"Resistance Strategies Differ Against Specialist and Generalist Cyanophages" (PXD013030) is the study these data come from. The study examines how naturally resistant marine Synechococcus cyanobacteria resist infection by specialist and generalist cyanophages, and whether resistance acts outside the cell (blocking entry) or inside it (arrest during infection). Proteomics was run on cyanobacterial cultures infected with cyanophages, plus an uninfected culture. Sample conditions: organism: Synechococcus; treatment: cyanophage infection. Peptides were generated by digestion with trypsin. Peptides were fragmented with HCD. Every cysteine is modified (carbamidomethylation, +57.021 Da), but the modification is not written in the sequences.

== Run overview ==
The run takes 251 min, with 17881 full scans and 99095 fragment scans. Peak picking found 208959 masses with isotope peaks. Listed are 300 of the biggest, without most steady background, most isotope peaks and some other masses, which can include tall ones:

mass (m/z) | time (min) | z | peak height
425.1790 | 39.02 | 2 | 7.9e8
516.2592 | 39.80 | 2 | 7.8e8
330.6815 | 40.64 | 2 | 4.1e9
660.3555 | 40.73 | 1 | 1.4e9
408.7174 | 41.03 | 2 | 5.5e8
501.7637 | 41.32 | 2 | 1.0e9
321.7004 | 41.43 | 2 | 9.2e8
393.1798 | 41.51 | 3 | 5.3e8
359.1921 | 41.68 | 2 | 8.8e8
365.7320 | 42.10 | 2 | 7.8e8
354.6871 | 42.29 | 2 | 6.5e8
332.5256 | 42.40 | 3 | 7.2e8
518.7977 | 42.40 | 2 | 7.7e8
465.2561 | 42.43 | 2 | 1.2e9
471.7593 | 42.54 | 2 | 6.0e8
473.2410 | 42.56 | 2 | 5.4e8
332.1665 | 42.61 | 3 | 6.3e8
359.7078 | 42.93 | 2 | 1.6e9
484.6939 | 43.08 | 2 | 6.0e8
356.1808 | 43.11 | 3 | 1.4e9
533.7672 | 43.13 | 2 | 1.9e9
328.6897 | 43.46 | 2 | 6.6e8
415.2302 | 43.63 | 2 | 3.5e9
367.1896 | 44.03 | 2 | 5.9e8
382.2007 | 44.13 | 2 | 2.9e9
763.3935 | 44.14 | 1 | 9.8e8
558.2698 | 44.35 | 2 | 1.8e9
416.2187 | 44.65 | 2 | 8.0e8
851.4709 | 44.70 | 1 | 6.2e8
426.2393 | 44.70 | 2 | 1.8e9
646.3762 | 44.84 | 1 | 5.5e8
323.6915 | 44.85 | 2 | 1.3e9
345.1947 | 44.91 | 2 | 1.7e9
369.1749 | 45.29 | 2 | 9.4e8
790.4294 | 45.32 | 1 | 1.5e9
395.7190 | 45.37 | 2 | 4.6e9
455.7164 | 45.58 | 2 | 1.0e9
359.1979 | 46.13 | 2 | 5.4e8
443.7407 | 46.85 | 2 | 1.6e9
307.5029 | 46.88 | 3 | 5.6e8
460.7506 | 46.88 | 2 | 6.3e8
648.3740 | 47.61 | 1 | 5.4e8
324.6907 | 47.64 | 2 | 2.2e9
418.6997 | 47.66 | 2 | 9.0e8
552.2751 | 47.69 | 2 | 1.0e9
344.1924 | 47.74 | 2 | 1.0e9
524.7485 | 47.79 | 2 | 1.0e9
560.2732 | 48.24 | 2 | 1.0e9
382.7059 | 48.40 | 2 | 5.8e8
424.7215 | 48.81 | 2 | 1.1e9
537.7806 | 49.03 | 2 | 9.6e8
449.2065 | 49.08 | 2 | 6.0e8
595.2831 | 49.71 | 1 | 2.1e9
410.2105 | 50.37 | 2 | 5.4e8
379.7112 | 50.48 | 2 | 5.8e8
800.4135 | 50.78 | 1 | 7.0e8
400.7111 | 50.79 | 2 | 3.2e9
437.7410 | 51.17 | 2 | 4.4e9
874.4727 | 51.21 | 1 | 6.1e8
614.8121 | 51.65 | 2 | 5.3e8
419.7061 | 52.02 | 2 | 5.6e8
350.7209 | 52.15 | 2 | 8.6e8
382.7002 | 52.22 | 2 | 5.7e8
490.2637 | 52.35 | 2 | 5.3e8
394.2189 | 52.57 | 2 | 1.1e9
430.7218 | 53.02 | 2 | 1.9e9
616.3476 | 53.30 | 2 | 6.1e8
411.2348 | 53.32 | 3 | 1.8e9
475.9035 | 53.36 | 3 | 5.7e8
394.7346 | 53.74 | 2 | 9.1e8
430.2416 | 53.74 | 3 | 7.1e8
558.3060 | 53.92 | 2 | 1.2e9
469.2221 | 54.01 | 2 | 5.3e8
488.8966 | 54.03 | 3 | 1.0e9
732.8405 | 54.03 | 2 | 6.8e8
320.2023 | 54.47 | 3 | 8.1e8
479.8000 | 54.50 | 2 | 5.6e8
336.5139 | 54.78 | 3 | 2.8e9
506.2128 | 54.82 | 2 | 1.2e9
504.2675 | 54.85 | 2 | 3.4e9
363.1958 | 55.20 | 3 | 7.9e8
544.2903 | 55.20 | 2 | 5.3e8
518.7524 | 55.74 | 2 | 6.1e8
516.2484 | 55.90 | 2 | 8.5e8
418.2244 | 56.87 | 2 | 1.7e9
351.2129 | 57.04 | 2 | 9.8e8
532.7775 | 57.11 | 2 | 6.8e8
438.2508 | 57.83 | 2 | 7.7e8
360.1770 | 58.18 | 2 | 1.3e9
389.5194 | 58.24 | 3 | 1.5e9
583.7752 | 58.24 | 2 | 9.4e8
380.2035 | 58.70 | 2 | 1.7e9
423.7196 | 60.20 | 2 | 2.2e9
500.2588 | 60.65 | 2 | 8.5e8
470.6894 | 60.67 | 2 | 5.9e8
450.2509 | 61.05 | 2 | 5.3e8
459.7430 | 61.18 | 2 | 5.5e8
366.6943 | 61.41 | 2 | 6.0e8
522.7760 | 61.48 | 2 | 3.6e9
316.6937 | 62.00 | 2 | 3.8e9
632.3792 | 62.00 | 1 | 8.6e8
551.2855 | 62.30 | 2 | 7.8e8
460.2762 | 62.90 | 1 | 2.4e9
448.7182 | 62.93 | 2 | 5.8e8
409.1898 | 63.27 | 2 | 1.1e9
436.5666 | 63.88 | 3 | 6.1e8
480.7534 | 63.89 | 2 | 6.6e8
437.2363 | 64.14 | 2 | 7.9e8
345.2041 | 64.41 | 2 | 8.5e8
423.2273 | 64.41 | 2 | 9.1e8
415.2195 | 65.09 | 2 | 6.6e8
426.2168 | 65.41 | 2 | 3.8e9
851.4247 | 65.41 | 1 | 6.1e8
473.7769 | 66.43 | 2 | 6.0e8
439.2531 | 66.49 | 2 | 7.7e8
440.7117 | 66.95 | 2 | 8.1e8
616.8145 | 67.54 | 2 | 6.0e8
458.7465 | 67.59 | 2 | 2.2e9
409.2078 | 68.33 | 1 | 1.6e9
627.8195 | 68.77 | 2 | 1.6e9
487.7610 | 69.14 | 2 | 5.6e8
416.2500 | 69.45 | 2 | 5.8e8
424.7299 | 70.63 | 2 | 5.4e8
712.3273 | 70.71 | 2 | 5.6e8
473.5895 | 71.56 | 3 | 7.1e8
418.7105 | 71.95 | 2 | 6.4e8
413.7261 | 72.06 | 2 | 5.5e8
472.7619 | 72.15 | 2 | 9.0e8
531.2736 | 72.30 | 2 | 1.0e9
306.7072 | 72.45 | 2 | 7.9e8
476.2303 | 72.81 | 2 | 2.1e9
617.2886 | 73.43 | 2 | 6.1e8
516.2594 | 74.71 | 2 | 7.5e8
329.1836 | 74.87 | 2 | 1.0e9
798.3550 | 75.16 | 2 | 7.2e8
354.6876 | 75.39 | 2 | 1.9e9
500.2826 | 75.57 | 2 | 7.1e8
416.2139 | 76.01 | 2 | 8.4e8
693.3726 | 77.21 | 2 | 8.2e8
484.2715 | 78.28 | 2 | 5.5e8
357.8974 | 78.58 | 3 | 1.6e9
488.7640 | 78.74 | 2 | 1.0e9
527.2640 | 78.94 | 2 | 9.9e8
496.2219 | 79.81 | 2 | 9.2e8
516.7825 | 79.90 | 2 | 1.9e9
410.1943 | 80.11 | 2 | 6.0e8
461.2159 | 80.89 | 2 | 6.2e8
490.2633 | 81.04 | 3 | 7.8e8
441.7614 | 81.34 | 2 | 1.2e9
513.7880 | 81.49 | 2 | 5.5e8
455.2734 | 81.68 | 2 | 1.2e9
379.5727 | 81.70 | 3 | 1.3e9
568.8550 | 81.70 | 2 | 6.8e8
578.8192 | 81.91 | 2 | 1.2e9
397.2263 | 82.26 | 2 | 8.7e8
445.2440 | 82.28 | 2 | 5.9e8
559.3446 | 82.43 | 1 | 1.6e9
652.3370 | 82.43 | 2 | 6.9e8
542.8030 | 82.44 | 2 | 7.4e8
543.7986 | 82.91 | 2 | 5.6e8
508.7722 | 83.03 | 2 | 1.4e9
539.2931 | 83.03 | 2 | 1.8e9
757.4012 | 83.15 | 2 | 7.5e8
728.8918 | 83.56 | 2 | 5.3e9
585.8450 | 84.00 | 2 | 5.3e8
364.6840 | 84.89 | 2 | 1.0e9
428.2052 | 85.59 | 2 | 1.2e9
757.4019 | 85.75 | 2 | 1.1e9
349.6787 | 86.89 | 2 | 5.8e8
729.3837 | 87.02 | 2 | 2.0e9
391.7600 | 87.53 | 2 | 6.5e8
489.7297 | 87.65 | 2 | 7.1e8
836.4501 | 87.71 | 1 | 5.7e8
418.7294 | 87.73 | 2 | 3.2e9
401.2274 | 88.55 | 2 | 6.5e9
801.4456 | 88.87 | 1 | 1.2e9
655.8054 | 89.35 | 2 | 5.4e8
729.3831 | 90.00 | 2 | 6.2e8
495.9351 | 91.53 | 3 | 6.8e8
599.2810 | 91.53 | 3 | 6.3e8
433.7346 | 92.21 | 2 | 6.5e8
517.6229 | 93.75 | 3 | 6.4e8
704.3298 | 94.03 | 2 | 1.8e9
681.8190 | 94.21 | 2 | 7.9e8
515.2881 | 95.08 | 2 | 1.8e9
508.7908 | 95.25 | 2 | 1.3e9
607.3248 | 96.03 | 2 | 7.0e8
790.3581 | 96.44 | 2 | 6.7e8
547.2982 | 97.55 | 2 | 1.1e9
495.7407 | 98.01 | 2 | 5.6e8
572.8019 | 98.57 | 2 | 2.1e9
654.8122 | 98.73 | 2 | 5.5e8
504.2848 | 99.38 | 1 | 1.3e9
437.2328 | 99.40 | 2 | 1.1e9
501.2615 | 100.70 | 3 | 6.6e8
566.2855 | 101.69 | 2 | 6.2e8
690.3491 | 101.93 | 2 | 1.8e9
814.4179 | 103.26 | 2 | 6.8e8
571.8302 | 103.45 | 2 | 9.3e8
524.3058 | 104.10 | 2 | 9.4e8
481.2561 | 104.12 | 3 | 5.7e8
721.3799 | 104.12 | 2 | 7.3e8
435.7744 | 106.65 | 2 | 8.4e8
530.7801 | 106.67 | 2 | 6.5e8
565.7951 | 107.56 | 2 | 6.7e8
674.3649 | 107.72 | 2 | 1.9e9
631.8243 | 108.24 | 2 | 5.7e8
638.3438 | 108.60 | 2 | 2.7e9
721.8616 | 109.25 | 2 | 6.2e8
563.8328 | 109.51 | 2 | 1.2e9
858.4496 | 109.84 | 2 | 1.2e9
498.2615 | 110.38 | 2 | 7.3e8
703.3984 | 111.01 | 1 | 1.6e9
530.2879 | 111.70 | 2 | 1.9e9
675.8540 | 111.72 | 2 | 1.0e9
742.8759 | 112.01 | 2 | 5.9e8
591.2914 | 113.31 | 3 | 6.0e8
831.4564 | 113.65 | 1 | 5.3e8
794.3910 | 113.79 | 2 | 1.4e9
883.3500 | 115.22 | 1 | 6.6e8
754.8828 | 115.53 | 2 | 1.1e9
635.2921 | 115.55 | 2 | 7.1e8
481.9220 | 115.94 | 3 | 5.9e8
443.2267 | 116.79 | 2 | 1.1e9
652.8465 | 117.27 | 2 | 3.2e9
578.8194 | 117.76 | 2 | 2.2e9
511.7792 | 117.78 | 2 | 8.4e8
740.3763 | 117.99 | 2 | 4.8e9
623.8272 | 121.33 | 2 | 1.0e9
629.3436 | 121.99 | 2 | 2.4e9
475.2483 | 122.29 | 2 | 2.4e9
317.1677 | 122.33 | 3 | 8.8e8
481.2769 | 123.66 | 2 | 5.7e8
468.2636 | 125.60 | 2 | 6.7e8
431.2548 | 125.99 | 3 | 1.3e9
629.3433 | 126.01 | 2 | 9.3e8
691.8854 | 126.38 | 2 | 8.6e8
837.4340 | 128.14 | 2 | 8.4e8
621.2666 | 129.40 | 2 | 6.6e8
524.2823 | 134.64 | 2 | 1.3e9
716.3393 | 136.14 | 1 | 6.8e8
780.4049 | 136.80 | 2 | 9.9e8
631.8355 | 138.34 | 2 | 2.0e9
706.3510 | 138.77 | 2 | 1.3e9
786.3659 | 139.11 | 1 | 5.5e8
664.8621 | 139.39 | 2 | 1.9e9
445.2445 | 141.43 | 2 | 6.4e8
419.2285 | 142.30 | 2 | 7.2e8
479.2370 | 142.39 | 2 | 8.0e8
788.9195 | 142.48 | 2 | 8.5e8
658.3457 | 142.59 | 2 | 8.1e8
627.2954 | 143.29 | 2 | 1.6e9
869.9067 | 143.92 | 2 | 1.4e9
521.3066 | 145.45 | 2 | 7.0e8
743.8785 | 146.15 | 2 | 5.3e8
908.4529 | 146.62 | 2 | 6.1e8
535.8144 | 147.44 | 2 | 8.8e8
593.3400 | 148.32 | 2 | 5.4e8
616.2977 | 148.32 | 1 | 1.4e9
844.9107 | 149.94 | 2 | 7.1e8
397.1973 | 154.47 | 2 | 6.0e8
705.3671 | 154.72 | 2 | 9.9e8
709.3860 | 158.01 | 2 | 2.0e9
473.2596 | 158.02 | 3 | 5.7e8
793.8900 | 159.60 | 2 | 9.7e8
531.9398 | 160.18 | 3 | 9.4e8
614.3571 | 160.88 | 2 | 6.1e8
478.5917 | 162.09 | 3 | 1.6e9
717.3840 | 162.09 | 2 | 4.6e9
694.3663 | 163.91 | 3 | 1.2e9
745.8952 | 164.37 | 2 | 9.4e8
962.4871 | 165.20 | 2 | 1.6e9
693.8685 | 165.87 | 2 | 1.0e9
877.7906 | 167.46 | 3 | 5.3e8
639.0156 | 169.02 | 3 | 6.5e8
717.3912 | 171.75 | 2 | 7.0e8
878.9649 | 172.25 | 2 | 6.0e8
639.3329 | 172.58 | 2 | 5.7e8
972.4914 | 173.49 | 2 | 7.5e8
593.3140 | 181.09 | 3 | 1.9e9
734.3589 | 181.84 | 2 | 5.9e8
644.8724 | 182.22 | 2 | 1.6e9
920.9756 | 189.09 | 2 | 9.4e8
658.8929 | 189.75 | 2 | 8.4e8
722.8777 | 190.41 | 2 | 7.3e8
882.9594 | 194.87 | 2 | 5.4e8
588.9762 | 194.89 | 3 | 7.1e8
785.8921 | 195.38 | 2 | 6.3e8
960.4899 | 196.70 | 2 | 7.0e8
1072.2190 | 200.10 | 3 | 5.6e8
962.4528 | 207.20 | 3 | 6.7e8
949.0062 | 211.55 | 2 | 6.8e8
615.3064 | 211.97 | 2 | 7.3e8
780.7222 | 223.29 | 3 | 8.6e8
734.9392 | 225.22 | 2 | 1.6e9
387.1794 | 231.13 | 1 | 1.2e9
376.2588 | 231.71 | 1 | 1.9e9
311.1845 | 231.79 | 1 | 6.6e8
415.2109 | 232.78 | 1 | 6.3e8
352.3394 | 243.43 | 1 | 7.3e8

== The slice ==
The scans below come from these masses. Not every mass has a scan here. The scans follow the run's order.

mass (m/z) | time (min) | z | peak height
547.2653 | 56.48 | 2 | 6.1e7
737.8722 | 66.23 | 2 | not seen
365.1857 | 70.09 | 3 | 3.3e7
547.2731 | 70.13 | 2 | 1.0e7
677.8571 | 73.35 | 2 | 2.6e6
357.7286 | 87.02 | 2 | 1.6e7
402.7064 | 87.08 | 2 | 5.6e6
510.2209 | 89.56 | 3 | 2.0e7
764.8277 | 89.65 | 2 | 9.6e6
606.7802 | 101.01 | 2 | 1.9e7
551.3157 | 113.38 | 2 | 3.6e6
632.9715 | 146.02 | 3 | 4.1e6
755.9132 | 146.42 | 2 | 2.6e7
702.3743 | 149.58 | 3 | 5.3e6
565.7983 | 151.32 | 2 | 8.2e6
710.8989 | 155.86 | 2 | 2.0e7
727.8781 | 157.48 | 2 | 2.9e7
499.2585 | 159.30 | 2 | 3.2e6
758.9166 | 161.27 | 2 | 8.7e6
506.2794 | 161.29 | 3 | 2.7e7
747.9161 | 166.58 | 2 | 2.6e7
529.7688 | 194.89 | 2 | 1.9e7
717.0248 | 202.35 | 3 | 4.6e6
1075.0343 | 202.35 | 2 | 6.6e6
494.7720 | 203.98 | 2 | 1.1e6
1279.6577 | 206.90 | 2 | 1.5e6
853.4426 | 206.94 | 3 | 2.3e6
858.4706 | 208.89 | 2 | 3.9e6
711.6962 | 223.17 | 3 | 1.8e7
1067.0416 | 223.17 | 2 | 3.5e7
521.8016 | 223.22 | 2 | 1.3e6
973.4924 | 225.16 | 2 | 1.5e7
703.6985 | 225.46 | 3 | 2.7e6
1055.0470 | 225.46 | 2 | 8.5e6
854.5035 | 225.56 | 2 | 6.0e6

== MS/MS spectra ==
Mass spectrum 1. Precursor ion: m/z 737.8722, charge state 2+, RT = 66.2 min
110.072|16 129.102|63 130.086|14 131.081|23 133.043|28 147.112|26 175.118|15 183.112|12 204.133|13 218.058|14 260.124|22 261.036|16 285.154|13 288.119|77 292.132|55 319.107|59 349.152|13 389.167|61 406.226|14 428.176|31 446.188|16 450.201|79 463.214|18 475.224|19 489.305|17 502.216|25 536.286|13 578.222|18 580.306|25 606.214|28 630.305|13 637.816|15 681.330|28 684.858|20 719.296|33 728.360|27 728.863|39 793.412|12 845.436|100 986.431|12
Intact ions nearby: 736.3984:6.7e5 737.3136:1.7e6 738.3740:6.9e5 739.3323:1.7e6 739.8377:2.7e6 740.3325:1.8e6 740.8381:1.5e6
Leading candidate: LSDGEKPGSDAASLK
Match probability: 0.99
Could also be: none in contention
Annotated peaks:
- y1-H2O, 129.102
- y1-NH3, 130.086
- y1, 147.112
- b2-H2O, 183.112
- int. PGSDA, 428.176
- y5, 489.305
- b5, 502.216
- y12++, 580.306
- b6, 630.305
- y13++, 637.816
- y14++, 681.330
- precursor-H2O++, 728.863
- y9, 845.436
- b10, 986.431

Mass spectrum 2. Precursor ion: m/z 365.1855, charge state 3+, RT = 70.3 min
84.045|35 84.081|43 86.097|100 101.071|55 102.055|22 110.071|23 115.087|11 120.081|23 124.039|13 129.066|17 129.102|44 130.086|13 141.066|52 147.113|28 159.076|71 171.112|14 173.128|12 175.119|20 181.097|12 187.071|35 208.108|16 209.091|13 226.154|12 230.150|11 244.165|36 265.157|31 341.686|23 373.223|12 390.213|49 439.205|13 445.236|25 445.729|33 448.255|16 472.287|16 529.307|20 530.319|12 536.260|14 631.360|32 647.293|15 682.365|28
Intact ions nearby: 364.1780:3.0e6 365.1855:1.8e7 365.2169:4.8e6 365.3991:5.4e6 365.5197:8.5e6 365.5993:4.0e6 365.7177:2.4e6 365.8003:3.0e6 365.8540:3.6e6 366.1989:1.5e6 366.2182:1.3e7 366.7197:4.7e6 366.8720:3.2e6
Leading candidate: GEQPPHGFPK
Match probability: 0.99
Could also be: none in contention
Annotated peaks:
- imm E-H2O, 84.045
- imm K-NH3, 84.081
- imm Q, 101.071
- imm E, 102.055
- imm H, 110.071
- imm F, 120.081
- y1-H2O, 129.102
- y1-NH3, 130.086
- y1, 147.113
- a2, 159.076
- b2, 187.071
- y2-H2O, 226.154
- y2, 244.165
- y6++, 341.686
- y3-H2O, 373.223
- y7++, 390.213
- int. PHGF, 439.205
- y8-NH3++, 445.729
- y4, 448.255
- int. PPHGF, 536.260
- y6, 682.365

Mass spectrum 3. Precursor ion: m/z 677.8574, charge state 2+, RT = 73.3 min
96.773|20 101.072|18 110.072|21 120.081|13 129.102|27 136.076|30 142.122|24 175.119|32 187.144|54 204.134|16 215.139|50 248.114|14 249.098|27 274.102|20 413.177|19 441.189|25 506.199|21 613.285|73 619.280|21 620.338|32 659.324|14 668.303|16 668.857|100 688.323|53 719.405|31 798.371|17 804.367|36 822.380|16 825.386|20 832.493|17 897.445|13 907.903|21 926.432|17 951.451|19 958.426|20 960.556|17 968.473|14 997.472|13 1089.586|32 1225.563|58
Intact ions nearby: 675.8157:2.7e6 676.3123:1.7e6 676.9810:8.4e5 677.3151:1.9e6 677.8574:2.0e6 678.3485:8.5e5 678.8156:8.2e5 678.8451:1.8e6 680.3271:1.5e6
Leading candidate: QHEQLVSTASVR
Match probability: 0.99
Could also be: none in contention
Annotated peaks:
- a1, 101.072
- imm H, 110.072
- y1, 175.119
- b2-H2O, 248.114
- b2-NH3, 249.098
- b4-NH3, 506.199
- b5-NH3, 619.280
- y6, 620.338
- precursor-H2O++, 668.857
- y7, 719.405
- y8, 832.493
- y9, 960.556
- y10, 1089.586
Probably co-isolated: ITGDTSTQPMATHPGETER, charge 3, m/z 676.98; its peaks: b2 215.139, y6 688.323, y7 825.386, y8 926.432, y9 997.472, y11 1225.563

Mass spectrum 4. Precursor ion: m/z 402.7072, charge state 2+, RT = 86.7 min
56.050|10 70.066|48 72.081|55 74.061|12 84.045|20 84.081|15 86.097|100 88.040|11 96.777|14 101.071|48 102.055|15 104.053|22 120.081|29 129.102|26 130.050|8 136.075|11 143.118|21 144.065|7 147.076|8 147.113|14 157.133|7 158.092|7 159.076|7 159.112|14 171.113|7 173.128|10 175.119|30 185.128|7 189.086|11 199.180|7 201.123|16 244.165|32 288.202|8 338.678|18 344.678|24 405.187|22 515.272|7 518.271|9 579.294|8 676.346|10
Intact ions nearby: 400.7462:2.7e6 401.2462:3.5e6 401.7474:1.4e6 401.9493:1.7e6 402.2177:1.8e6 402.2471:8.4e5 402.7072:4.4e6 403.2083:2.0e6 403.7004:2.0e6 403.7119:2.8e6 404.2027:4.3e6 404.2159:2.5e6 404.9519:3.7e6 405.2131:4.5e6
Leading candidate: unidentified

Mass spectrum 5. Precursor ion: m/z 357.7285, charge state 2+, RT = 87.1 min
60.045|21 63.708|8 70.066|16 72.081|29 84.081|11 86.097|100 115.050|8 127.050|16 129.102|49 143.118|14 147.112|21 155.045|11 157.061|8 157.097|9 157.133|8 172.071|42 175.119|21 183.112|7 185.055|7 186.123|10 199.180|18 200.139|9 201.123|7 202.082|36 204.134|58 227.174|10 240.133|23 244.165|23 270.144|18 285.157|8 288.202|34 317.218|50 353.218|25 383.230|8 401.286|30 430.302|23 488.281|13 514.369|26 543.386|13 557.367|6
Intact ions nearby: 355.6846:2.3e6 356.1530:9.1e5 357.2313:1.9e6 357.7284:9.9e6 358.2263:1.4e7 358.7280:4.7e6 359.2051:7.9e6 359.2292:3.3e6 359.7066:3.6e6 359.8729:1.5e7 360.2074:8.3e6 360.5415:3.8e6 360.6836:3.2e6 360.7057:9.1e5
Leading candidate: LNGLLGK
Match probability: 0.80
Could also be: none in contention
Annotated peaks:
- imm K-NH3, 84.081
- imm L/I, 86.097
- y1-H2O, 129.102
- y1, 147.112
- y2-H2O, 186.123
- a2, 200.139
- y2, 204.134
- y5++, 244.165
- b3, 285.157
- y3, 317.218
- y4, 430.302

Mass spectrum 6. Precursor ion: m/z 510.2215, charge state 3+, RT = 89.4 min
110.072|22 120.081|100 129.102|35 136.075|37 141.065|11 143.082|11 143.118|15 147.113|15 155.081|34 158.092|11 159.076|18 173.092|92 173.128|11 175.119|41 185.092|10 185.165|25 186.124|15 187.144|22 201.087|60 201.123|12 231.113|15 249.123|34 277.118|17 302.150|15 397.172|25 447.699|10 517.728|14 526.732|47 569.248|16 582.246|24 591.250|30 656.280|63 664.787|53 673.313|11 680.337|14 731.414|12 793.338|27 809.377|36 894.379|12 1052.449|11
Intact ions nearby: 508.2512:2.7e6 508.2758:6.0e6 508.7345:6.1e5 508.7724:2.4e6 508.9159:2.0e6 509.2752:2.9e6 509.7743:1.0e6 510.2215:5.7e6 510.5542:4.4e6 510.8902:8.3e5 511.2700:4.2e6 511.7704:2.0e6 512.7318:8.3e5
Leading candidate: AEFEGTTHSFSCR
Match probability: 0.99
Could also be: none in contention
Annotated peaks:
- imm H, 110.072
- imm F, 120.081
- int. GT-H2O, 141.065
- y1-NH3, 158.092
- int. GT, 159.076
- a2, 173.092
- y1, 175.119
- b2, 201.087
- int. EF-CO, 249.123
- int. EF, 277.118
- y6++, 397.172
- y7++, 447.699
- y9-H2O++, 517.728
- y9++, 526.732
- y4, 569.248
- y10-H2O++, 582.246
- y10++, 591.250
- y5, 656.280
- y11++, 664.787
- y6, 793.338
- y7, 894.379
- y9, 1052.449

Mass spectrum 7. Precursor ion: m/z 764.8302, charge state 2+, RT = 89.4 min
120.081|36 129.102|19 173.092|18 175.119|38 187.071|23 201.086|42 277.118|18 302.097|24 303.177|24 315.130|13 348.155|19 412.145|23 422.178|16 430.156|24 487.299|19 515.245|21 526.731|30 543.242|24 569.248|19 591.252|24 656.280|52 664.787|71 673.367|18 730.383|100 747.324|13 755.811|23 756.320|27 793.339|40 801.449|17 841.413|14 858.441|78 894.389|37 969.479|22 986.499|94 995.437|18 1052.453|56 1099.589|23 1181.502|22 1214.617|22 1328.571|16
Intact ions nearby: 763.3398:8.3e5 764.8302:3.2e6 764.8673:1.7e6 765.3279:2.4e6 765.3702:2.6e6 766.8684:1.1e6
The same neutral mass as scan 6, in a different charge state and at about the same time. Shared peaks include that scan's y4, y5, y6, y7, y9, y9++, y10++ and y11++.
Leading candidate: AEFEGTTHSFSCR
Match probability: 0.99
Could also be: none in contention
Annotated peaks:
- imm F, 120.081
- a2, 173.092
- y1, 175.119
- int. EG, 187.071
- b2, 201.086
- int. EF, 277.118
- b3, 348.155
- y3, 422.178
- y9++, 526.731
- y4, 569.248
- y10++, 591.252
- y5, 656.280
- y11++, 664.787
- precursor-NH3++, 756.320
- y6, 793.339
- y7, 894.389
- y8, 995.437
- y9, 1052.453
- y10, 1181.502
- y11, 1328.571

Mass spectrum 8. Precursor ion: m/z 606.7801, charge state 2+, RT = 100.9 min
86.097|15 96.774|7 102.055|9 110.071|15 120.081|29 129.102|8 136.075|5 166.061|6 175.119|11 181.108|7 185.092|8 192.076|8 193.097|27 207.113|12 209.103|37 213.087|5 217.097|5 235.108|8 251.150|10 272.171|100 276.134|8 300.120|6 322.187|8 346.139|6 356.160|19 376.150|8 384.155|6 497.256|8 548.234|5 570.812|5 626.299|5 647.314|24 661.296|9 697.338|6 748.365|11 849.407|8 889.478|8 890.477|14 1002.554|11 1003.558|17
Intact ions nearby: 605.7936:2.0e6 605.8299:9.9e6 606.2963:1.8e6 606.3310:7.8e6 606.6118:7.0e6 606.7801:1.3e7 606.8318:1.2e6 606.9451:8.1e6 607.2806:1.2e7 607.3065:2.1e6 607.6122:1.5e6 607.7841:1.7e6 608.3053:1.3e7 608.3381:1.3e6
Leading candidate: FSETTPYDPR
Match probability: 0.99
Could also be: none in contention
Annotated peaks:
- imm E, 102.055
- imm F, 120.081
- imm Y, 136.075
- y1, 175.119
- int. DP-CO, 185.092
- a2, 207.113
- int. DP, 213.087
- b2-H2O, 217.097
- b2, 235.108
- y2, 272.171
- b3-H2O, 346.139
- int. PYD, 376.150
- b5-H2O, 548.234
- y5, 647.314
- y6, 748.365
- y7, 849.407

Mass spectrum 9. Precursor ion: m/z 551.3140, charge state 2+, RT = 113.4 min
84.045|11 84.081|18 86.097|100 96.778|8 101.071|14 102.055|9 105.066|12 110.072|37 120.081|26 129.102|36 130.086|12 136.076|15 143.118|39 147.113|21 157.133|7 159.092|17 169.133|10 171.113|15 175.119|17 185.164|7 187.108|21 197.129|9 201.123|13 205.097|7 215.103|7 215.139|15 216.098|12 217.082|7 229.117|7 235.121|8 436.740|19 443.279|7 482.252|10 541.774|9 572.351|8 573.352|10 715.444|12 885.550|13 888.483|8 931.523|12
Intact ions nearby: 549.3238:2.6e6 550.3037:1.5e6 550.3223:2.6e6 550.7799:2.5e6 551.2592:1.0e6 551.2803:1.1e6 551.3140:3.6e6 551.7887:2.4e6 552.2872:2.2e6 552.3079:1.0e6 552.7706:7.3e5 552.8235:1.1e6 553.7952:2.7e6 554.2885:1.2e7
Leading candidate: GLSETQVVLR
Match probability: 0.90
Could also be: none in contention
Annotated peaks:
- imm E-H2O, 84.045
- imm L/I, 86.097
- imm Q, 101.071
- imm E, 102.055
- a2, 143.118
- b2, 171.113
- y1, 175.119
- y6, 715.444
- y8, 931.523

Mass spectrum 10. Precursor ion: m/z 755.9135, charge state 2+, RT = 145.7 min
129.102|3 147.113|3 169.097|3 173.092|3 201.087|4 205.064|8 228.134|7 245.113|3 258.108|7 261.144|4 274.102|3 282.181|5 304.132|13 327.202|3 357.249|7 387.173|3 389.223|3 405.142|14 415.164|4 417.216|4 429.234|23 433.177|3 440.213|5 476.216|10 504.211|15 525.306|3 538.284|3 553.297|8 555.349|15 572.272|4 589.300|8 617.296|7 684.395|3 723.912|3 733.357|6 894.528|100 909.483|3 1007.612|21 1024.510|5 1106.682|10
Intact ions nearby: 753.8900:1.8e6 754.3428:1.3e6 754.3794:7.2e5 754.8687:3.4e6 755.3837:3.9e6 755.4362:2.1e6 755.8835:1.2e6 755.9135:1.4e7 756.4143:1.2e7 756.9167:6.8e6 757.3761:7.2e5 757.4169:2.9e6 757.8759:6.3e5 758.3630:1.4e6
Leading candidate: AEGM(+15.99)VIPIEPTPLK
Match probability: 0.99
Could also be: none in contention
Annotated peaks:
- y1-H2O, 129.102
- y1, 147.113
- a2, 173.092
- b2, 201.087
- int. GM(+15.99), 205.064
- b3, 258.108
- int. GM(+15.99)V, 304.132
- y3, 357.249
- b4, 405.142
- int. GM(+15.99)VI, 417.216
- int. EGM(+15.99)V, 433.177
- b5-CH4SO, 440.213
- a5, 476.216
- b5, 504.211
- int. PIEPT, 538.284
- b6-CH4SO, 553.297
- y5, 555.349
- a6, 589.300
- b6, 617.296
- y6, 684.395
- precursor-CH4SO++, 723.912
- y8, 894.528
- y9, 1007.612
- y10, 1106.682

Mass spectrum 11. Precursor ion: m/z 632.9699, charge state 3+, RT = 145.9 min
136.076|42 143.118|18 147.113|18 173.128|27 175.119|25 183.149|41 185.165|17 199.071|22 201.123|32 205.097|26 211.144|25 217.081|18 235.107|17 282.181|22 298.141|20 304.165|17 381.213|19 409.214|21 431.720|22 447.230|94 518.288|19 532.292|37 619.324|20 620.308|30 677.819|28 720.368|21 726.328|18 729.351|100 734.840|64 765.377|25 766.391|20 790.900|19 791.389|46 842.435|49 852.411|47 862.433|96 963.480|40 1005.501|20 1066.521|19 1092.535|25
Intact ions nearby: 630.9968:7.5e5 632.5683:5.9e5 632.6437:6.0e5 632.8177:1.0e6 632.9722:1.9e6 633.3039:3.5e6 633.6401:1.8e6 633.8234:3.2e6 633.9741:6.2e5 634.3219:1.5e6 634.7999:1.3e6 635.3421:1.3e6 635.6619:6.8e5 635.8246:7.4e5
Leading candidate: ESVLNDFSSGELSPCKK
Match probability: 0.99
Could also be: none in contention
Annotated peaks:
- y1, 147.113
- b2-H2O, 199.071
- b2, 217.081
- b3-H2O, 298.141
- y4, 532.292
- y5, 619.324
- y11++, 620.308
- y12++, 677.819
- y13-NH3++, 726.328
- y13++, 734.840
- y14++, 791.389
- y9, 1005.501
- y10, 1092.535

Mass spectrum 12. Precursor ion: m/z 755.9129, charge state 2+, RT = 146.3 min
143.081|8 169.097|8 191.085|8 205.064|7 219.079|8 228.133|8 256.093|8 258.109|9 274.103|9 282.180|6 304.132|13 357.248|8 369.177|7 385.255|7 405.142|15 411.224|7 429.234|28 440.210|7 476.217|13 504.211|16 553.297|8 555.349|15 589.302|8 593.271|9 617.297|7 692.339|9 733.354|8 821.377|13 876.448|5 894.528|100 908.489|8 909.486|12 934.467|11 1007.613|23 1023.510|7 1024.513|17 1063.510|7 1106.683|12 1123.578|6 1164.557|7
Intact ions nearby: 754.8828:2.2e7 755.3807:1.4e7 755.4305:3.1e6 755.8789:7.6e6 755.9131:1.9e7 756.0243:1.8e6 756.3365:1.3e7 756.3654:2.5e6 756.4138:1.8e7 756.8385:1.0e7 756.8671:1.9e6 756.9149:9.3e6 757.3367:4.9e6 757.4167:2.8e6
Same precursor as scan 10. Recurring here: that scan's b4, b5, b6, y3, y5, y8, y9 and y10.
Leading candidate: AEGM(+15.99)VIPIEPTPLK
Match probability: 0.90
Could also be: none in contention
Annotated peaks:
- int. GM(+15.99), 205.064
- b3, 258.109
- int. GM(+15.99)V, 304.132
- y3, 357.248
- b4, 405.142
- b5-CH4SO, 440.210
- a5, 476.217
- b5, 504.211
- b6-CH4SO, 553.297
- y5, 555.349
- a6, 589.302
- b6, 617.297
- y8, 894.528
- y9, 1007.613
- y10, 1106.683

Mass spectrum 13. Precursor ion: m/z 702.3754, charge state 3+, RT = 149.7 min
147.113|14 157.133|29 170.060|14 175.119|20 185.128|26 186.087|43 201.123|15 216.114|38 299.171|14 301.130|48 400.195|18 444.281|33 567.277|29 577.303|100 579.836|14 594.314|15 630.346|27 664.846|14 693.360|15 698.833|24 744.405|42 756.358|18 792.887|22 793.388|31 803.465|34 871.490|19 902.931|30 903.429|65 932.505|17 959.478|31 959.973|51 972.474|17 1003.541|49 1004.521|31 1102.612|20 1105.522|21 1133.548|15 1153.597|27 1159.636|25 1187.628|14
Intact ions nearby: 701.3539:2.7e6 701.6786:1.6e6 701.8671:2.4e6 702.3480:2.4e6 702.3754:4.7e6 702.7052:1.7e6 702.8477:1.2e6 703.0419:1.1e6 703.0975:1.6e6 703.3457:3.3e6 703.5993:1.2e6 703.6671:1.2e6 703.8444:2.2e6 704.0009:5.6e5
Leading candidate: VVTLQANPEPPSQPEPFVR
Match probability: 0.60
Could also be: none in contention
Annotated peaks:
- y1, 175.119
- y10++, 577.303
- y6, 744.405
- y10, 1153.597

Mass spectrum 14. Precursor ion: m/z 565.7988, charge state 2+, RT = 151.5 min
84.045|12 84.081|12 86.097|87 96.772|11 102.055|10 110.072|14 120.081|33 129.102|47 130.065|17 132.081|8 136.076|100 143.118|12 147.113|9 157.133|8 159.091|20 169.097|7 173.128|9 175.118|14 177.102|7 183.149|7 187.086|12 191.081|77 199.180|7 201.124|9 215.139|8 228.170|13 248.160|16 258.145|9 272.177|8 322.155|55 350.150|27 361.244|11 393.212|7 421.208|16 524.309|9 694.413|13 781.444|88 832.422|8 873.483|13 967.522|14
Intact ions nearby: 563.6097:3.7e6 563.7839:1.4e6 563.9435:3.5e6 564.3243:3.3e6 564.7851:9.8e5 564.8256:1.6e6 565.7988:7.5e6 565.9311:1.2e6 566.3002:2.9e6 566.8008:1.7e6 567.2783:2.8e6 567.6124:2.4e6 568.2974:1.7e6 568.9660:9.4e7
Leading candidate: YWSGLYITK
Match probability: 0.99
Could also be: none in contention
Annotated peaks:
- imm K-NH3, 84.081
- imm L/I, 86.097
- y1-H2O, 129.102
- imm Y, 136.076
- y1, 147.113
- imm W, 159.091
- int. IT, 215.139
- y2, 248.160
- int. SGL, 258.145
- a2, 322.155
- b2, 350.150
- y3, 361.244
- int. SGLY, 421.208
- y4, 524.309
- y6, 694.413
- y7, 781.444
- y8, 967.522

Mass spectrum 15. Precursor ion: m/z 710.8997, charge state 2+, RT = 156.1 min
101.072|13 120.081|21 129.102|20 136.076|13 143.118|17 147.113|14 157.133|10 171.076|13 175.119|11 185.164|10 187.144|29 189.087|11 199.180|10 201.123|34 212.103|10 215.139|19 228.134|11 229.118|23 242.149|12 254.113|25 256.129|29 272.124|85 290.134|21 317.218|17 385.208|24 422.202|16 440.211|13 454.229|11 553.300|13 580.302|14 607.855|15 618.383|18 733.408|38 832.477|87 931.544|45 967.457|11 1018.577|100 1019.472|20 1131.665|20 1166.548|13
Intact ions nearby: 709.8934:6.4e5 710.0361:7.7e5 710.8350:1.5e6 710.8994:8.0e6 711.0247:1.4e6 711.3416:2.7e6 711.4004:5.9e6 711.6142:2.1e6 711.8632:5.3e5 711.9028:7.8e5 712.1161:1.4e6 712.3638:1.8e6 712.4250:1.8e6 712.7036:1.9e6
Leading candidate: STTLSVVDTSIGIK
Match probability: 0.99
Could also be: none in contention
Annotated peaks:
- y1-H2O, 129.102
- y1, 147.113
- b2-H2O, 171.076
- int. TL-CO, 187.144
- b2, 189.087
- int. LS, 201.123
- int. TL, 215.139
- b3-H2O, 272.124
- b3, 290.134
- y3, 317.218
- b4-H2O, 385.208
- y12-H2O++, 607.855
- y6, 618.383
- y7, 733.408
- y8, 832.477
- y9, 931.544
- y10, 1018.577
- y11, 1131.665

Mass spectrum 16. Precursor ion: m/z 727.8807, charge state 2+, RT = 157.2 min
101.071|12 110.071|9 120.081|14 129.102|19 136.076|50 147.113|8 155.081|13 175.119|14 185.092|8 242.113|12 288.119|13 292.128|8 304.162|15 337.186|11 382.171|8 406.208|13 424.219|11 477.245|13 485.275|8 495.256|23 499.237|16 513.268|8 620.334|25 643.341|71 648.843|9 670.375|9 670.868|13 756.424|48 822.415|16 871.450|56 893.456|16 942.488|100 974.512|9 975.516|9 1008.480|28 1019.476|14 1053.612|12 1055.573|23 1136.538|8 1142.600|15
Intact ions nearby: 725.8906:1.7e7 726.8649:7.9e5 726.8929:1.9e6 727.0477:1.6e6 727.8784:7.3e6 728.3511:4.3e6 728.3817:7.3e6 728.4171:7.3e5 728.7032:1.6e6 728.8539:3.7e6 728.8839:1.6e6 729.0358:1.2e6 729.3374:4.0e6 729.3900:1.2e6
Leading candidate: ASGPSLADLPIEER
Match probability: 0.99
Could also be: none in contention
Annotated peaks:
- int. GP, 155.081
- y1, 175.119
- int. PS, 185.092
- int. SGP, 242.113
- y2, 304.162
- b5-H2O, 382.171
- a6, 485.275
- b6-H2O, 495.256
- b6, 513.268
- y11++, 620.334
- y5, 643.341
- y12++, 648.843
- y6, 756.424
- y7, 871.450
- y8, 942.488
- y9, 1055.573
- y10, 1142.600

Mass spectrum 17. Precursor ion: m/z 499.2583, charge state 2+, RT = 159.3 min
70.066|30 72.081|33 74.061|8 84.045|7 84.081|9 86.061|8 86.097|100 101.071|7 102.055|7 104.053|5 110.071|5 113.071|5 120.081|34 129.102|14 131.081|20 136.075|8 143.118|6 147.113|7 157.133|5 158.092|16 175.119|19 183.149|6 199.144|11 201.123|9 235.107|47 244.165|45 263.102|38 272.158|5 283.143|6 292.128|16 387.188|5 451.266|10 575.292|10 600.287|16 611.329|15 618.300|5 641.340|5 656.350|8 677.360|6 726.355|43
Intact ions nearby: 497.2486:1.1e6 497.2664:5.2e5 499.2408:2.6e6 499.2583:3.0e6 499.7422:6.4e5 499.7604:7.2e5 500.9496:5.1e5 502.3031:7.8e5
Leading candidate: no peptide assigned

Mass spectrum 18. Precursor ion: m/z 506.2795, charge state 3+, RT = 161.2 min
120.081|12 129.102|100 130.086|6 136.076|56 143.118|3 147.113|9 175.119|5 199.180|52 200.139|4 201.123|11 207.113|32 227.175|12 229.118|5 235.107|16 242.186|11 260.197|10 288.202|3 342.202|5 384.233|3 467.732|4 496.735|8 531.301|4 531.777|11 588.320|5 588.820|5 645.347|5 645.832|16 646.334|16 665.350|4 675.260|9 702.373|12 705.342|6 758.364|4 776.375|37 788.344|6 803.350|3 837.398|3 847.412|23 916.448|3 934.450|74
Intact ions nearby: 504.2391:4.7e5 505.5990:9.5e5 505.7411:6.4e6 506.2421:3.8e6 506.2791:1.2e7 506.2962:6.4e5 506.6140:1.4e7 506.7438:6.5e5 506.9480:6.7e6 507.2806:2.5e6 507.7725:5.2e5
Leading candidate: LLDLKPGDEFEIK
Match probability: 0.99
Could also be: none in contention
Annotated peaks:
- imm F, 120.081
- y1-H2O, 129.102
- y1-NH3, 130.086
- y1, 147.113
- a2, 199.180
- b2, 227.175
- y2-H2O, 242.186
- y2, 260.197
- b3, 342.202
- y8++, 467.732
- y9++, 531.777
- y10++, 588.320
- y10++ iso1, 588.820
- y11++, 645.832
- y11++ iso1, 646.334
- y5, 665.350
- int. PGDEFE, 675.260
- y12++, 702.373
- y7, 837.398
- y8-H2O, 916.448
- y8, 934.450

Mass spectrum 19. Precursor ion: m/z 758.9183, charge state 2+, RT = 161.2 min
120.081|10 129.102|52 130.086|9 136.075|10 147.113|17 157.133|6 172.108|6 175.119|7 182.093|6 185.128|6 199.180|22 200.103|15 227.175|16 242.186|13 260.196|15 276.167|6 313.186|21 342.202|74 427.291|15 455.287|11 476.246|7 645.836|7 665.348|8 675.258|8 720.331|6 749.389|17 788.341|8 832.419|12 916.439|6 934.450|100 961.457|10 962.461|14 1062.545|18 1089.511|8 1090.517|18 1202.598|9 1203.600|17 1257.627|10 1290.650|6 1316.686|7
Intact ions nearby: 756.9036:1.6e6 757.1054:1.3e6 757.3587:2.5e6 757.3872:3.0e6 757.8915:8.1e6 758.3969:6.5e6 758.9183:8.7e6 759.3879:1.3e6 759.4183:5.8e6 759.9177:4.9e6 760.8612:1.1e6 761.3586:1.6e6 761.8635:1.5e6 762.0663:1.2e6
The same neutral mass as scan 18, in a different charge state and at about the same time. Recurring here: that scan's b2, b3, y1, y2, y5, y8 and y11++.
Leading candidate: LLDLKPGDEFEIK
Match probability: 0.99
Could also be: none in contention
Annotated peaks:
- imm F, 120.081
- y1-H2O, 129.102
- y1-NH3, 130.086
- y1, 147.113
- a2, 199.180
- b2, 227.175
- y2-H2O, 242.186
- y2, 260.196
- b3, 342.202
- a4, 427.291
- b4, 455.287
- y11++, 645.836
- y5, 665.348
- int. PGDEFE, 675.258
- y8-H2O, 916.439
- y8, 934.450
- y9, 1062.545
- b11, 1257.627
- y11, 1290.650

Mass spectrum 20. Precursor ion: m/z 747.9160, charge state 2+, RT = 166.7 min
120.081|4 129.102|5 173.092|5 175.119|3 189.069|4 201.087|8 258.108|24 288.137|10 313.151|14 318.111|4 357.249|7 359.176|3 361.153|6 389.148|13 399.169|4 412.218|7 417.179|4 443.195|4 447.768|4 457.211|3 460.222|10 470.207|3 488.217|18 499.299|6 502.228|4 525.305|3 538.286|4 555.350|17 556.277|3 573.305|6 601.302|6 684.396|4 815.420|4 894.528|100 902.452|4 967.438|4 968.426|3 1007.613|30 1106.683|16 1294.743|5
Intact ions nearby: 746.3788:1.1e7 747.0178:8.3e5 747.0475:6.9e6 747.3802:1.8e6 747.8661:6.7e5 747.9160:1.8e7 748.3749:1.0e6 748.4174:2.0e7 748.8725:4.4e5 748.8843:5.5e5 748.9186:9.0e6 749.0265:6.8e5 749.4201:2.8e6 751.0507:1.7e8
Compared with scan 12, the neutral mass is about 15.99 Da lighter. Shared peaks include scan 12's b3, y3, y5, y8, y9 and y10. Moved by the same mass: that scan's b4 to 389.148, b5 to 488.217, b6 to 601.302.
Leading candidate: AEGMVIPIEPTPLK
Match probability: 0.99
Could also be: none in contention
Annotated peaks:
- y1-H2O, 129.102
- a2, 173.092
- int. GM, 189.069
- b2, 201.087
- b3, 258.108
- int. GMV, 288.137
- int. EGM, 318.111
- y3, 357.249
- a4, 361.153
- b4, 389.148
- int. EGMV, 417.179
- y8++, 447.768
- a5, 460.222
- b5-H2O, 470.207
- b5, 488.217
- int. PIEPT, 538.286
- y5, 555.350
- a6, 573.305
- b6, 601.302
- y6, 684.396
- y8, 894.528
- y9, 1007.613
- y10, 1106.683
- y12, 1294.743

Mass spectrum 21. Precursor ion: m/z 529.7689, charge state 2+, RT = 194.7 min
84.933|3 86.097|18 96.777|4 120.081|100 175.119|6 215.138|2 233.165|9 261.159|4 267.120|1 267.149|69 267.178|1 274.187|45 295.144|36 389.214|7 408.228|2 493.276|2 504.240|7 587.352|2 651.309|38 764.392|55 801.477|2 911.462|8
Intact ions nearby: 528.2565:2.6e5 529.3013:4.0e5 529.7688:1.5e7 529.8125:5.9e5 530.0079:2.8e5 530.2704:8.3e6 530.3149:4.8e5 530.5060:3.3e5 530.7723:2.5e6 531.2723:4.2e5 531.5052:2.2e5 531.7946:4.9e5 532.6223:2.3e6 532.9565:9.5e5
Leading candidate: FFLFDDVR
Match probability: 0.50
Could also be: FFIFDDVR - 0.50
Mass alone cannot separate the I and L versions.
Annotated peaks (first sequence):
- imm L/I, 86.097
- imm F, 120.081
- y1, 175.119
- int. FL-CO, 233.165
- int. FL, 261.159
- a2, 267.149
- y2, 274.187
- b2, 295.144
- y3, 389.214
- b3, 408.228
- y4, 504.240
- y5, 651.309
- y6, 764.392
- y7, 911.462

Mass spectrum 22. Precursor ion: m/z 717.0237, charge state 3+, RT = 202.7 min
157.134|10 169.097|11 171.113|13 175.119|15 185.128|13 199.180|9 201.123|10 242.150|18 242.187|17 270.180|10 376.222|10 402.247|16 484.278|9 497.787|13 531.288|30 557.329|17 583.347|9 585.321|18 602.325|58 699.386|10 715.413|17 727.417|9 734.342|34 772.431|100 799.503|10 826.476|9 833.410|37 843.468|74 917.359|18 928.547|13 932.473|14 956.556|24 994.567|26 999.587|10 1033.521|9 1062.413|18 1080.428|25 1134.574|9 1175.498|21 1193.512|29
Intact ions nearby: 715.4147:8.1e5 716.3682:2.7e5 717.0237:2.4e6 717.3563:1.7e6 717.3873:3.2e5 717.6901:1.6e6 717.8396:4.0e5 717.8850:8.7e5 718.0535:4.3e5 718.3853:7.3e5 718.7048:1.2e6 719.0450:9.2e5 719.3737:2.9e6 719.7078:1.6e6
Leading candidate: VAGGTGPM(+15.99)DDYLIAGLAEINR
Match probability: 0.95
Could also be: VAGGTGP(+15.99)MDDYLIAGLAEINR - 0.05
These differ only in where the modification sits.
Annotated peaks (first sequence):
- int. IA-CO, 157.134
- b2, 171.113
- y1, 175.119
- int. IA, 185.128
- int. IAG, 242.150
- y3, 402.247
- y4, 531.288
- y5, 602.325
- y6, 715.413
- y7, 772.431
- y8, 843.468
- b10, 917.359
- y9, 956.556
- b11-H2O, 1062.413
- b11, 1080.428
- b12-H2O, 1175.498
- b12, 1193.512

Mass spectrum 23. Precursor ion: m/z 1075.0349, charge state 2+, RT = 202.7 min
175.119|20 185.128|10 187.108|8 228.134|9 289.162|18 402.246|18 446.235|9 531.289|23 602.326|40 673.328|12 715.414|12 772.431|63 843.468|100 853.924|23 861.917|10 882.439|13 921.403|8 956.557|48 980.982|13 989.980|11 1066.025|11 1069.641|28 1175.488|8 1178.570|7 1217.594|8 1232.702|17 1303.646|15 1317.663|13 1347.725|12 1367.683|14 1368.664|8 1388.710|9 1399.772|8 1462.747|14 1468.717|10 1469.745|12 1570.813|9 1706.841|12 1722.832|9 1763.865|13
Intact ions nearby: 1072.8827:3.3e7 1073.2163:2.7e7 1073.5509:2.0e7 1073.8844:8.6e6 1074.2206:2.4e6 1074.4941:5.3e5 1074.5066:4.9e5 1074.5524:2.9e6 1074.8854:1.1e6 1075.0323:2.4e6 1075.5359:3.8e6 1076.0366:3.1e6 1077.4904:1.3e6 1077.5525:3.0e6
Same neutral mass as scan 22, in a different charge state and at about the same time. Shared peaks include that scan's y1, y3, y4, y5, y6, y7, y8 and y9.
Leading candidate: VAGGTGPM(+15.99)DDYLIAGLAEINR
Match probability: 0.90
Could also be: VAGGTGP(+15.99)MDDYLIAGLAEINR - 0.05
These differ only in where the modification sits.
Annotated peaks (first sequence):
- y1, 175.119
- int. IA, 185.128
- b3, 228.134
- y2, 289.162
- y3, 402.246
- y4, 531.289
- y5, 602.326
- y6, 715.414
- y7, 772.431
- y8, 843.468
- y15++, 853.924
- y16++, 882.439
- y9, 956.557
- y19-H2O++, 980.982
- y19++, 989.980
- precursor-H2O++, 1066.025
- y10, 1069.641
- y11, 1232.702
- y12, 1347.725
- y13, 1462.747
- y15, 1706.841
- y16, 1763.865

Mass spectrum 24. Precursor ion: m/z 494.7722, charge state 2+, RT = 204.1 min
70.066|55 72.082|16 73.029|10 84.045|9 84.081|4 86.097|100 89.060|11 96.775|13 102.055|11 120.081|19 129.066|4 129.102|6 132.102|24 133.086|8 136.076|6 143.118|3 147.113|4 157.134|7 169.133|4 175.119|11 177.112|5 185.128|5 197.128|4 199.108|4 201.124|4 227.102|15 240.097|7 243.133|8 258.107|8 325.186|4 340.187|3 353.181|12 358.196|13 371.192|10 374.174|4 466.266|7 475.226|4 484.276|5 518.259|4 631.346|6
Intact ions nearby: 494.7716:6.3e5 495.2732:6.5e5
Leading candidate: EQIIFPEI
Match probability: 0.70
Could also be: EQIIFPEL - 0.15; EQLIFPEI - 0.15
Mass alone cannot separate the I and L versions.
Annotated peaks (first sequence):
- imm P, 70.066
- imm E-H2O, 84.045
- imm L/I, 86.097
- a1, 102.055
- imm F, 120.081
- y1, 132.102
- int. PE-CO, 199.108
- int. PE, 227.102
- b2-H2O, 240.097
- y2-H2O, 243.133
- b2, 258.107
- y3-H2O, 340.187
- b3-H2O, 353.181
- y3, 358.196
- b3, 371.192
- int. FPE, 374.174
- b4-H2O, 466.266
- b4, 484.276
- b5, 631.346

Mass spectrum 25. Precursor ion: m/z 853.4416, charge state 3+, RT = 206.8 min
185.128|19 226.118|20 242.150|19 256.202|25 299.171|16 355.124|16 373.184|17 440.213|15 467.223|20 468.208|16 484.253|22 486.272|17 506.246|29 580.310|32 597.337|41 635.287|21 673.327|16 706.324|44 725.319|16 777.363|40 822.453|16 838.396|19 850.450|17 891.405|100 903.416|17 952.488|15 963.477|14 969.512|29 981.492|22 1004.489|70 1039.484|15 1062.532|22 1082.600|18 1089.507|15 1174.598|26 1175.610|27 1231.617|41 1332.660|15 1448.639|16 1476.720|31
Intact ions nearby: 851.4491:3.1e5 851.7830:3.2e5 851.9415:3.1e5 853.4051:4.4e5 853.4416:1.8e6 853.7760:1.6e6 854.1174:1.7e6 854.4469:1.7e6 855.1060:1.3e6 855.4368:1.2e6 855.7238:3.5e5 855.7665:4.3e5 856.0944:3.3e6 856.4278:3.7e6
Leading candidate: ALNGQLPQFIGSTGGLLNAAETEEK
Match probability: 0.99
Could also be: none in contention
Annotated peaks:
- b2, 185.128
- int. PQ, 226.118
- int. QL, 242.150
- b3, 299.171
- int. PQF, 373.184
- b5-NH3, 467.223
- b5, 484.253
- int. LPQF, 486.272
- y4, 506.246
- b6-NH3, 580.310
- b6, 597.337
- y5, 635.287
- y6, 706.324
- y7, 777.363
- b8, 822.453
- y8, 891.405
- b9-NH3, 952.488
- b9, 969.512
- y19++, 981.492
- y9, 1004.489
- b10, 1082.600
- y11, 1174.598
- y11 iso1, 1175.610
- y12, 1231.617
- y13, 1332.660
- y15, 1476.720

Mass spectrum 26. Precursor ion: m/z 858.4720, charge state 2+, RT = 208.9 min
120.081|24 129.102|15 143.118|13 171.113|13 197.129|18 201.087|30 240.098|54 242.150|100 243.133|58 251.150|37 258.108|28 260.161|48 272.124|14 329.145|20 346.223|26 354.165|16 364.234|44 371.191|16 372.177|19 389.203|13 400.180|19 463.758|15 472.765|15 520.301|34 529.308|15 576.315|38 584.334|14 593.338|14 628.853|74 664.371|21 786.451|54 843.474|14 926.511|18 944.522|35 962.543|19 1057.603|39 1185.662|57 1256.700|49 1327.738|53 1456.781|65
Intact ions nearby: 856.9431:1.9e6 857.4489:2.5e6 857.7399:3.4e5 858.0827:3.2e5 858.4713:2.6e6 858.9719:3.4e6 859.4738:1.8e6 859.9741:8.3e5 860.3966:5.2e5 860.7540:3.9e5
Leading candidate: HLLPDPIGTLQAAEQL
Match probability: 0.99
Could also be: none in contention
Annotated peaks:
- int. IG-CO, 143.118
- int. IG, 171.113
- int. AE, 201.087
- int. EQ-H2O, 240.098
- y2-H2O, 242.150
- y2-NH3, 243.133
- b2, 251.150
- int. EQ, 258.108
- y2, 260.161
- int. AAE, 272.124
- int. AEQ, 329.145
- b3-H2O, 346.223
- b3, 364.234
- y3-H2O, 371.191
- y3-NH3, 372.177
- y3, 389.203
- int. QAAE, 400.180
- b9-H2O++, 463.758
- b9++, 472.765
- b10-H2O++, 520.301
- b10++, 529.308
- b5, 576.315
- b11-H2O++, 584.334
- b11++, 593.338
- b12++, 628.853
- b13++, 664.371
- b7, 786.451
- b8, 843.474
- b9-H2O, 926.511
- b9, 944.522
- b10, 1057.603
- b11, 1185.662
- b12, 1256.700
- b13, 1327.738
- b14, 1456.781

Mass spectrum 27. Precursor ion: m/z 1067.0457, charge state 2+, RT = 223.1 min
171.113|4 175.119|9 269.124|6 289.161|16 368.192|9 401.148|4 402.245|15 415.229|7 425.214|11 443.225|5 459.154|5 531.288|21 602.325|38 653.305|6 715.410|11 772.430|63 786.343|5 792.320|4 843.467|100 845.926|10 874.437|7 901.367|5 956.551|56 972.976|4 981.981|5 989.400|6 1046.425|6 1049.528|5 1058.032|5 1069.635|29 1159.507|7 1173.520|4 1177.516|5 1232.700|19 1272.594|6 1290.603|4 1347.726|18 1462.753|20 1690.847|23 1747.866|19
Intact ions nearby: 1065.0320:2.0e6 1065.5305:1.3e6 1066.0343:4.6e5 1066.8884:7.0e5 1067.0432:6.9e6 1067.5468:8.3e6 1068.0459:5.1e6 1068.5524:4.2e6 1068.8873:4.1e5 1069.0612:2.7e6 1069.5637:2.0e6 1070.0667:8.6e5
Relative to scan 22, the neutral mass is about 15.97 Da lighter. Recurring here: scan 22's y1, y3, y4, y5, y6, y7, y8 and y9. Shifted by that mass: that scan's b10 to 901.367, b12 to 1177.516.
Leading candidate: VAGGTGPMDDYLIAGLAEINR
Match probability: 0.90
Could also be: none in contention
Annotated peaks:
- b2, 171.113
- y1, 175.119
- y2, 289.161
- b5-H2O, 368.192
- int. GPMD, 401.148
- y3, 402.245
- a6, 415.229
- b6-H2O, 425.214
- b6, 443.225
- int. PMDD, 459.154
- y4, 531.288
- y5, 602.325
- b8-H2O, 653.305
- y6, 715.410
- y7, 772.430
- b9, 786.343
- y8, 843.467
- y15++, 845.926
- y16++, 874.437
- b10, 901.367
- y9, 956.551
- y19-H2O++, 972.976
- y19++, 981.981
- b11-H2O, 1046.425
- precursor-H2O++, 1058.032
- y10, 1069.635
- b12-H2O, 1159.507
- b12, 1177.516
- y11, 1232.700
- b13-H2O, 1272.594
- b13, 1290.603
- y12, 1347.726
- y13, 1462.753
- y15, 1690.847
- y16, 1747.866

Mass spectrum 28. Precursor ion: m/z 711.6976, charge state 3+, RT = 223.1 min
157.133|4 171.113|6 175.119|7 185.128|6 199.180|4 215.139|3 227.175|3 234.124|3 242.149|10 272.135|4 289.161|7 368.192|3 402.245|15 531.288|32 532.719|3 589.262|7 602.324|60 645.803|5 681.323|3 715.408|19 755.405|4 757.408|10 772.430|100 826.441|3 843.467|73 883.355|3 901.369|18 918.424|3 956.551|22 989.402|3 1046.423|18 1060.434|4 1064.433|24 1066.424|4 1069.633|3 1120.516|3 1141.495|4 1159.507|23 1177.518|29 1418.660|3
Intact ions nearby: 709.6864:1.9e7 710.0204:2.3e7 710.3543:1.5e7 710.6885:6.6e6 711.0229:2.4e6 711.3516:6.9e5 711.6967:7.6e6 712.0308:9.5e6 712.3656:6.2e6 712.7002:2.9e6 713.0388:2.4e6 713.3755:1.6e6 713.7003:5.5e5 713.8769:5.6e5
Same neutral mass as scan 27, in a different charge state and at about the same time. Shared peaks include scan 27's y3, y4, y5, y6, y7, y8, y9 and y10.
Leading candidate: VAGGTGPMDDYLIAGLAEINR
Match probability: 0.90
Could also be: none in contention
Annotated peaks:
- int. IA-CO, 157.133
- b2, 171.113
- y1, 175.119
- int. IA, 185.128
- int. LI-CO, 199.180
- int. LI, 227.175
- int. IAG, 242.149
- y2-NH3, 272.135
- y2, 289.161
- b5-H2O, 368.192
- y3, 402.245
- y4, 531.288
- y5, 602.324
- y6, 715.408
- y7-NH3, 755.405
- y7, 772.430
- y8-NH3, 826.441
- y8, 843.467
- b10-H2O, 883.355
- b10, 901.369
- y9, 956.551
- b11-H2O, 1046.423
- b11, 1064.433
- y10, 1069.633
- b12-H2O, 1159.507
- b12, 1177.518
- b15, 1418.660

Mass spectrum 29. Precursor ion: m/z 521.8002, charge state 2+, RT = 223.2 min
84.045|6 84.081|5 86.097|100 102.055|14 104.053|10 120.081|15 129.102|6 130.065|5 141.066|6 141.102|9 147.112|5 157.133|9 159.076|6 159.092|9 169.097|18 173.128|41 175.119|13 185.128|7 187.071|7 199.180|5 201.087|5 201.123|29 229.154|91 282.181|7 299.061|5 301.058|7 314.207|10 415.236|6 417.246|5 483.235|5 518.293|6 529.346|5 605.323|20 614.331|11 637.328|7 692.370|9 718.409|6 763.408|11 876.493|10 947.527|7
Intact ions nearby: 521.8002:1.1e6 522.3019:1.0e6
Leading candidate: SLLAAATWPL
Match probability: 0.35
Could also be: none in contention
Annotated peaks:
- imm L/I, 86.097
- int. LA-CO, 157.133
- imm W, 159.092
- a2, 173.128
- int. LA, 185.128
- b2, 201.123
- y2, 229.154
- b3, 314.207
- y3, 415.236

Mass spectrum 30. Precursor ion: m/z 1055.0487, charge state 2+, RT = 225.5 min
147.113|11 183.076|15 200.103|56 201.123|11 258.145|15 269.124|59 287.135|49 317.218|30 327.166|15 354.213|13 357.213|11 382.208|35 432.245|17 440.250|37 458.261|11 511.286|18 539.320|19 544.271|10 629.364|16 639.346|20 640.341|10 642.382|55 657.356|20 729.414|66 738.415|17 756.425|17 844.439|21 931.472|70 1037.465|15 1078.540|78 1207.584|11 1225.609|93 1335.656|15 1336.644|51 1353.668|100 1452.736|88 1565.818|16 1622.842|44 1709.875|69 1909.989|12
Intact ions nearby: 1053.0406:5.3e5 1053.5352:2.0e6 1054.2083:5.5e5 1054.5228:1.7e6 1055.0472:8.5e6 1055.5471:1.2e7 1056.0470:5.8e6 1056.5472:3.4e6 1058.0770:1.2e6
Leading candidate: AQSISGLVQFFSDSPLDGLK
Match probability: 0.99
Could also be: none in contention
Annotated peaks:
- y1, 147.113
- b2-NH3, 183.076
- b2, 200.103
- int. SI, 201.123
- int. ISG, 258.145
- b3-H2O, 269.124
- b3, 287.135
- y3, 317.218
- int. SGLV, 357.213
- b4-H2O, 382.208
- y4, 432.245
- b6, 544.271
- a7, 629.364
- b7-H2O, 639.346
- y6, 642.382
- b7, 657.356
- y7, 729.414
- b8-H2O, 738.415
- b8, 756.425
- y8, 844.439
- y9, 931.472
- y10, 1078.540
- y11, 1225.609
- y12-H2O, 1335.656
- y12-NH3, 1336.644
- y12, 1353.668
- y13, 1452.736
- y14, 1565.818
- y15, 1622.842
- y16, 1709.875
- y18, 1909.989

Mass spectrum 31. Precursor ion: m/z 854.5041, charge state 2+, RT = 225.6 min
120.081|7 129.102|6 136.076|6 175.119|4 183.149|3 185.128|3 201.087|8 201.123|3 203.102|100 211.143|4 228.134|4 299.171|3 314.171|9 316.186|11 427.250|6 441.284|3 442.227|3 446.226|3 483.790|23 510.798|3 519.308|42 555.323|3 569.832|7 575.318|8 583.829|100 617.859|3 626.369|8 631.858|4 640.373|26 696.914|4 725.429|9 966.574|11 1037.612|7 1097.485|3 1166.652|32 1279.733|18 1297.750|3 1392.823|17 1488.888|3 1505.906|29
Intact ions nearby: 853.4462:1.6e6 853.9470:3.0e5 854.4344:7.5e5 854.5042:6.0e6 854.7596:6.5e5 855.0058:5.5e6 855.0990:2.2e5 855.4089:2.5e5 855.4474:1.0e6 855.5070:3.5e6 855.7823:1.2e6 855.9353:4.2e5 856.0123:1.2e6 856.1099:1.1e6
Leading candidate: KGAALNAVQLAELLLPS
Match probability: 0.99
Could also be: none in contention
Annotated peaks:
- int. LP-CO, 183.149
- int. AL, 185.128
- int. AE, 201.087
- y2, 203.102
- int. LP, 211.143
- int. LN, 228.134
- int. ALN, 299.171
- int. LAE, 314.171
- y3, 316.186
- b9++, 427.250
- b5, 441.284
- int. QLAE, 442.227
- b10++, 483.790
- b11-NH3++, 510.798
- b11++, 519.308
- b6, 555.323
- b12-NH3++, 575.318
- b12++, 583.829
- b13-NH3++, 631.858
- b13++, 640.373
- b14++, 696.914
- b8, 725.429
- b10, 966.574
- b11, 1037.612
- b12, 1166.652
- b13, 1279.733
- b14, 1392.823
- b15-NH3, 1488.888
- b15, 1505.906

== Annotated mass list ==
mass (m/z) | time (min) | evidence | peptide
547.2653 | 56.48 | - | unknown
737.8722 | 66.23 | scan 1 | LSDGEKPGSDAASLK
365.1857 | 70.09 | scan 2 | GEQPPHGFPK
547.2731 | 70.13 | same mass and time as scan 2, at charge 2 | GEQPPHGFPK
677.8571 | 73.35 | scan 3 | QHEQLVSTASVR
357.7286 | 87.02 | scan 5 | LNGLLGK (uncertain)
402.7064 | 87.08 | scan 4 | unknown
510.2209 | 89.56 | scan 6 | AEFEGTTHSFSCR
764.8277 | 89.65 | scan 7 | AEFEGTTHSFSCR
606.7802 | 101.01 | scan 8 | FSETTPYDPR
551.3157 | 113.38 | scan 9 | GLSETQVVLR
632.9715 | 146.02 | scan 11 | ESVLNDFSSGELSPCKK
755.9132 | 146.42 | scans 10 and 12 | AEGM(+15.99)VIPIEPTPLK
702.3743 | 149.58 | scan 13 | VVTLQANPEPPSQPEPFVR (uncertain)
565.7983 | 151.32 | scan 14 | YWSGLYITK
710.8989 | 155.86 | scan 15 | STTLSVVDTSIGIK
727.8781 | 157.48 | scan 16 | ASGPSLADLPIEER
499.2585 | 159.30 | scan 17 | unknown
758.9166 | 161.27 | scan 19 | LLDLKPGDEFEIK
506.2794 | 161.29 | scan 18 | LLDLKPGDEFEIK
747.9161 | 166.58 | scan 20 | AEGMVIPIEPTPLK
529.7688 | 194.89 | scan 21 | FFLFDDVR (I or L uncertain)
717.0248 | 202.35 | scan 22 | VAGGTGPM(+15.99)DDYLIAGLAEINR (site uncertain)
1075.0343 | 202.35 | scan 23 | VAGGTGPM(+15.99)DDYLIAGLAEINR (site uncertain)
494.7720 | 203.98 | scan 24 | EQIIFPEI (I or L uncertain)
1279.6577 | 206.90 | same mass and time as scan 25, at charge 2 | ALNGQLPQFIGSTGGLLNAAETEEK
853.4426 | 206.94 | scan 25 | ALNGQLPQFIGSTGGLLNAAETEEK
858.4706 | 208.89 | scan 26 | HLLPDPIGTLQAAEQL
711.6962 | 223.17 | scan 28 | VAGGTGPMDDYLIAGLAEINR
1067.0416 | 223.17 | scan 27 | VAGGTGPMDDYLIAGLAEINR
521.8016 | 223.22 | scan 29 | SLLAAATWPL (only a guess)
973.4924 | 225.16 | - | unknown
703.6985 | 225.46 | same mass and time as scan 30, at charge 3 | AQSISGLVQFFSDSPLDGLK
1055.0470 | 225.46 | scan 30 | AQSISGLVQFFSDSPLDGLK
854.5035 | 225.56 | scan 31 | KGAALNAVQLAELLLPS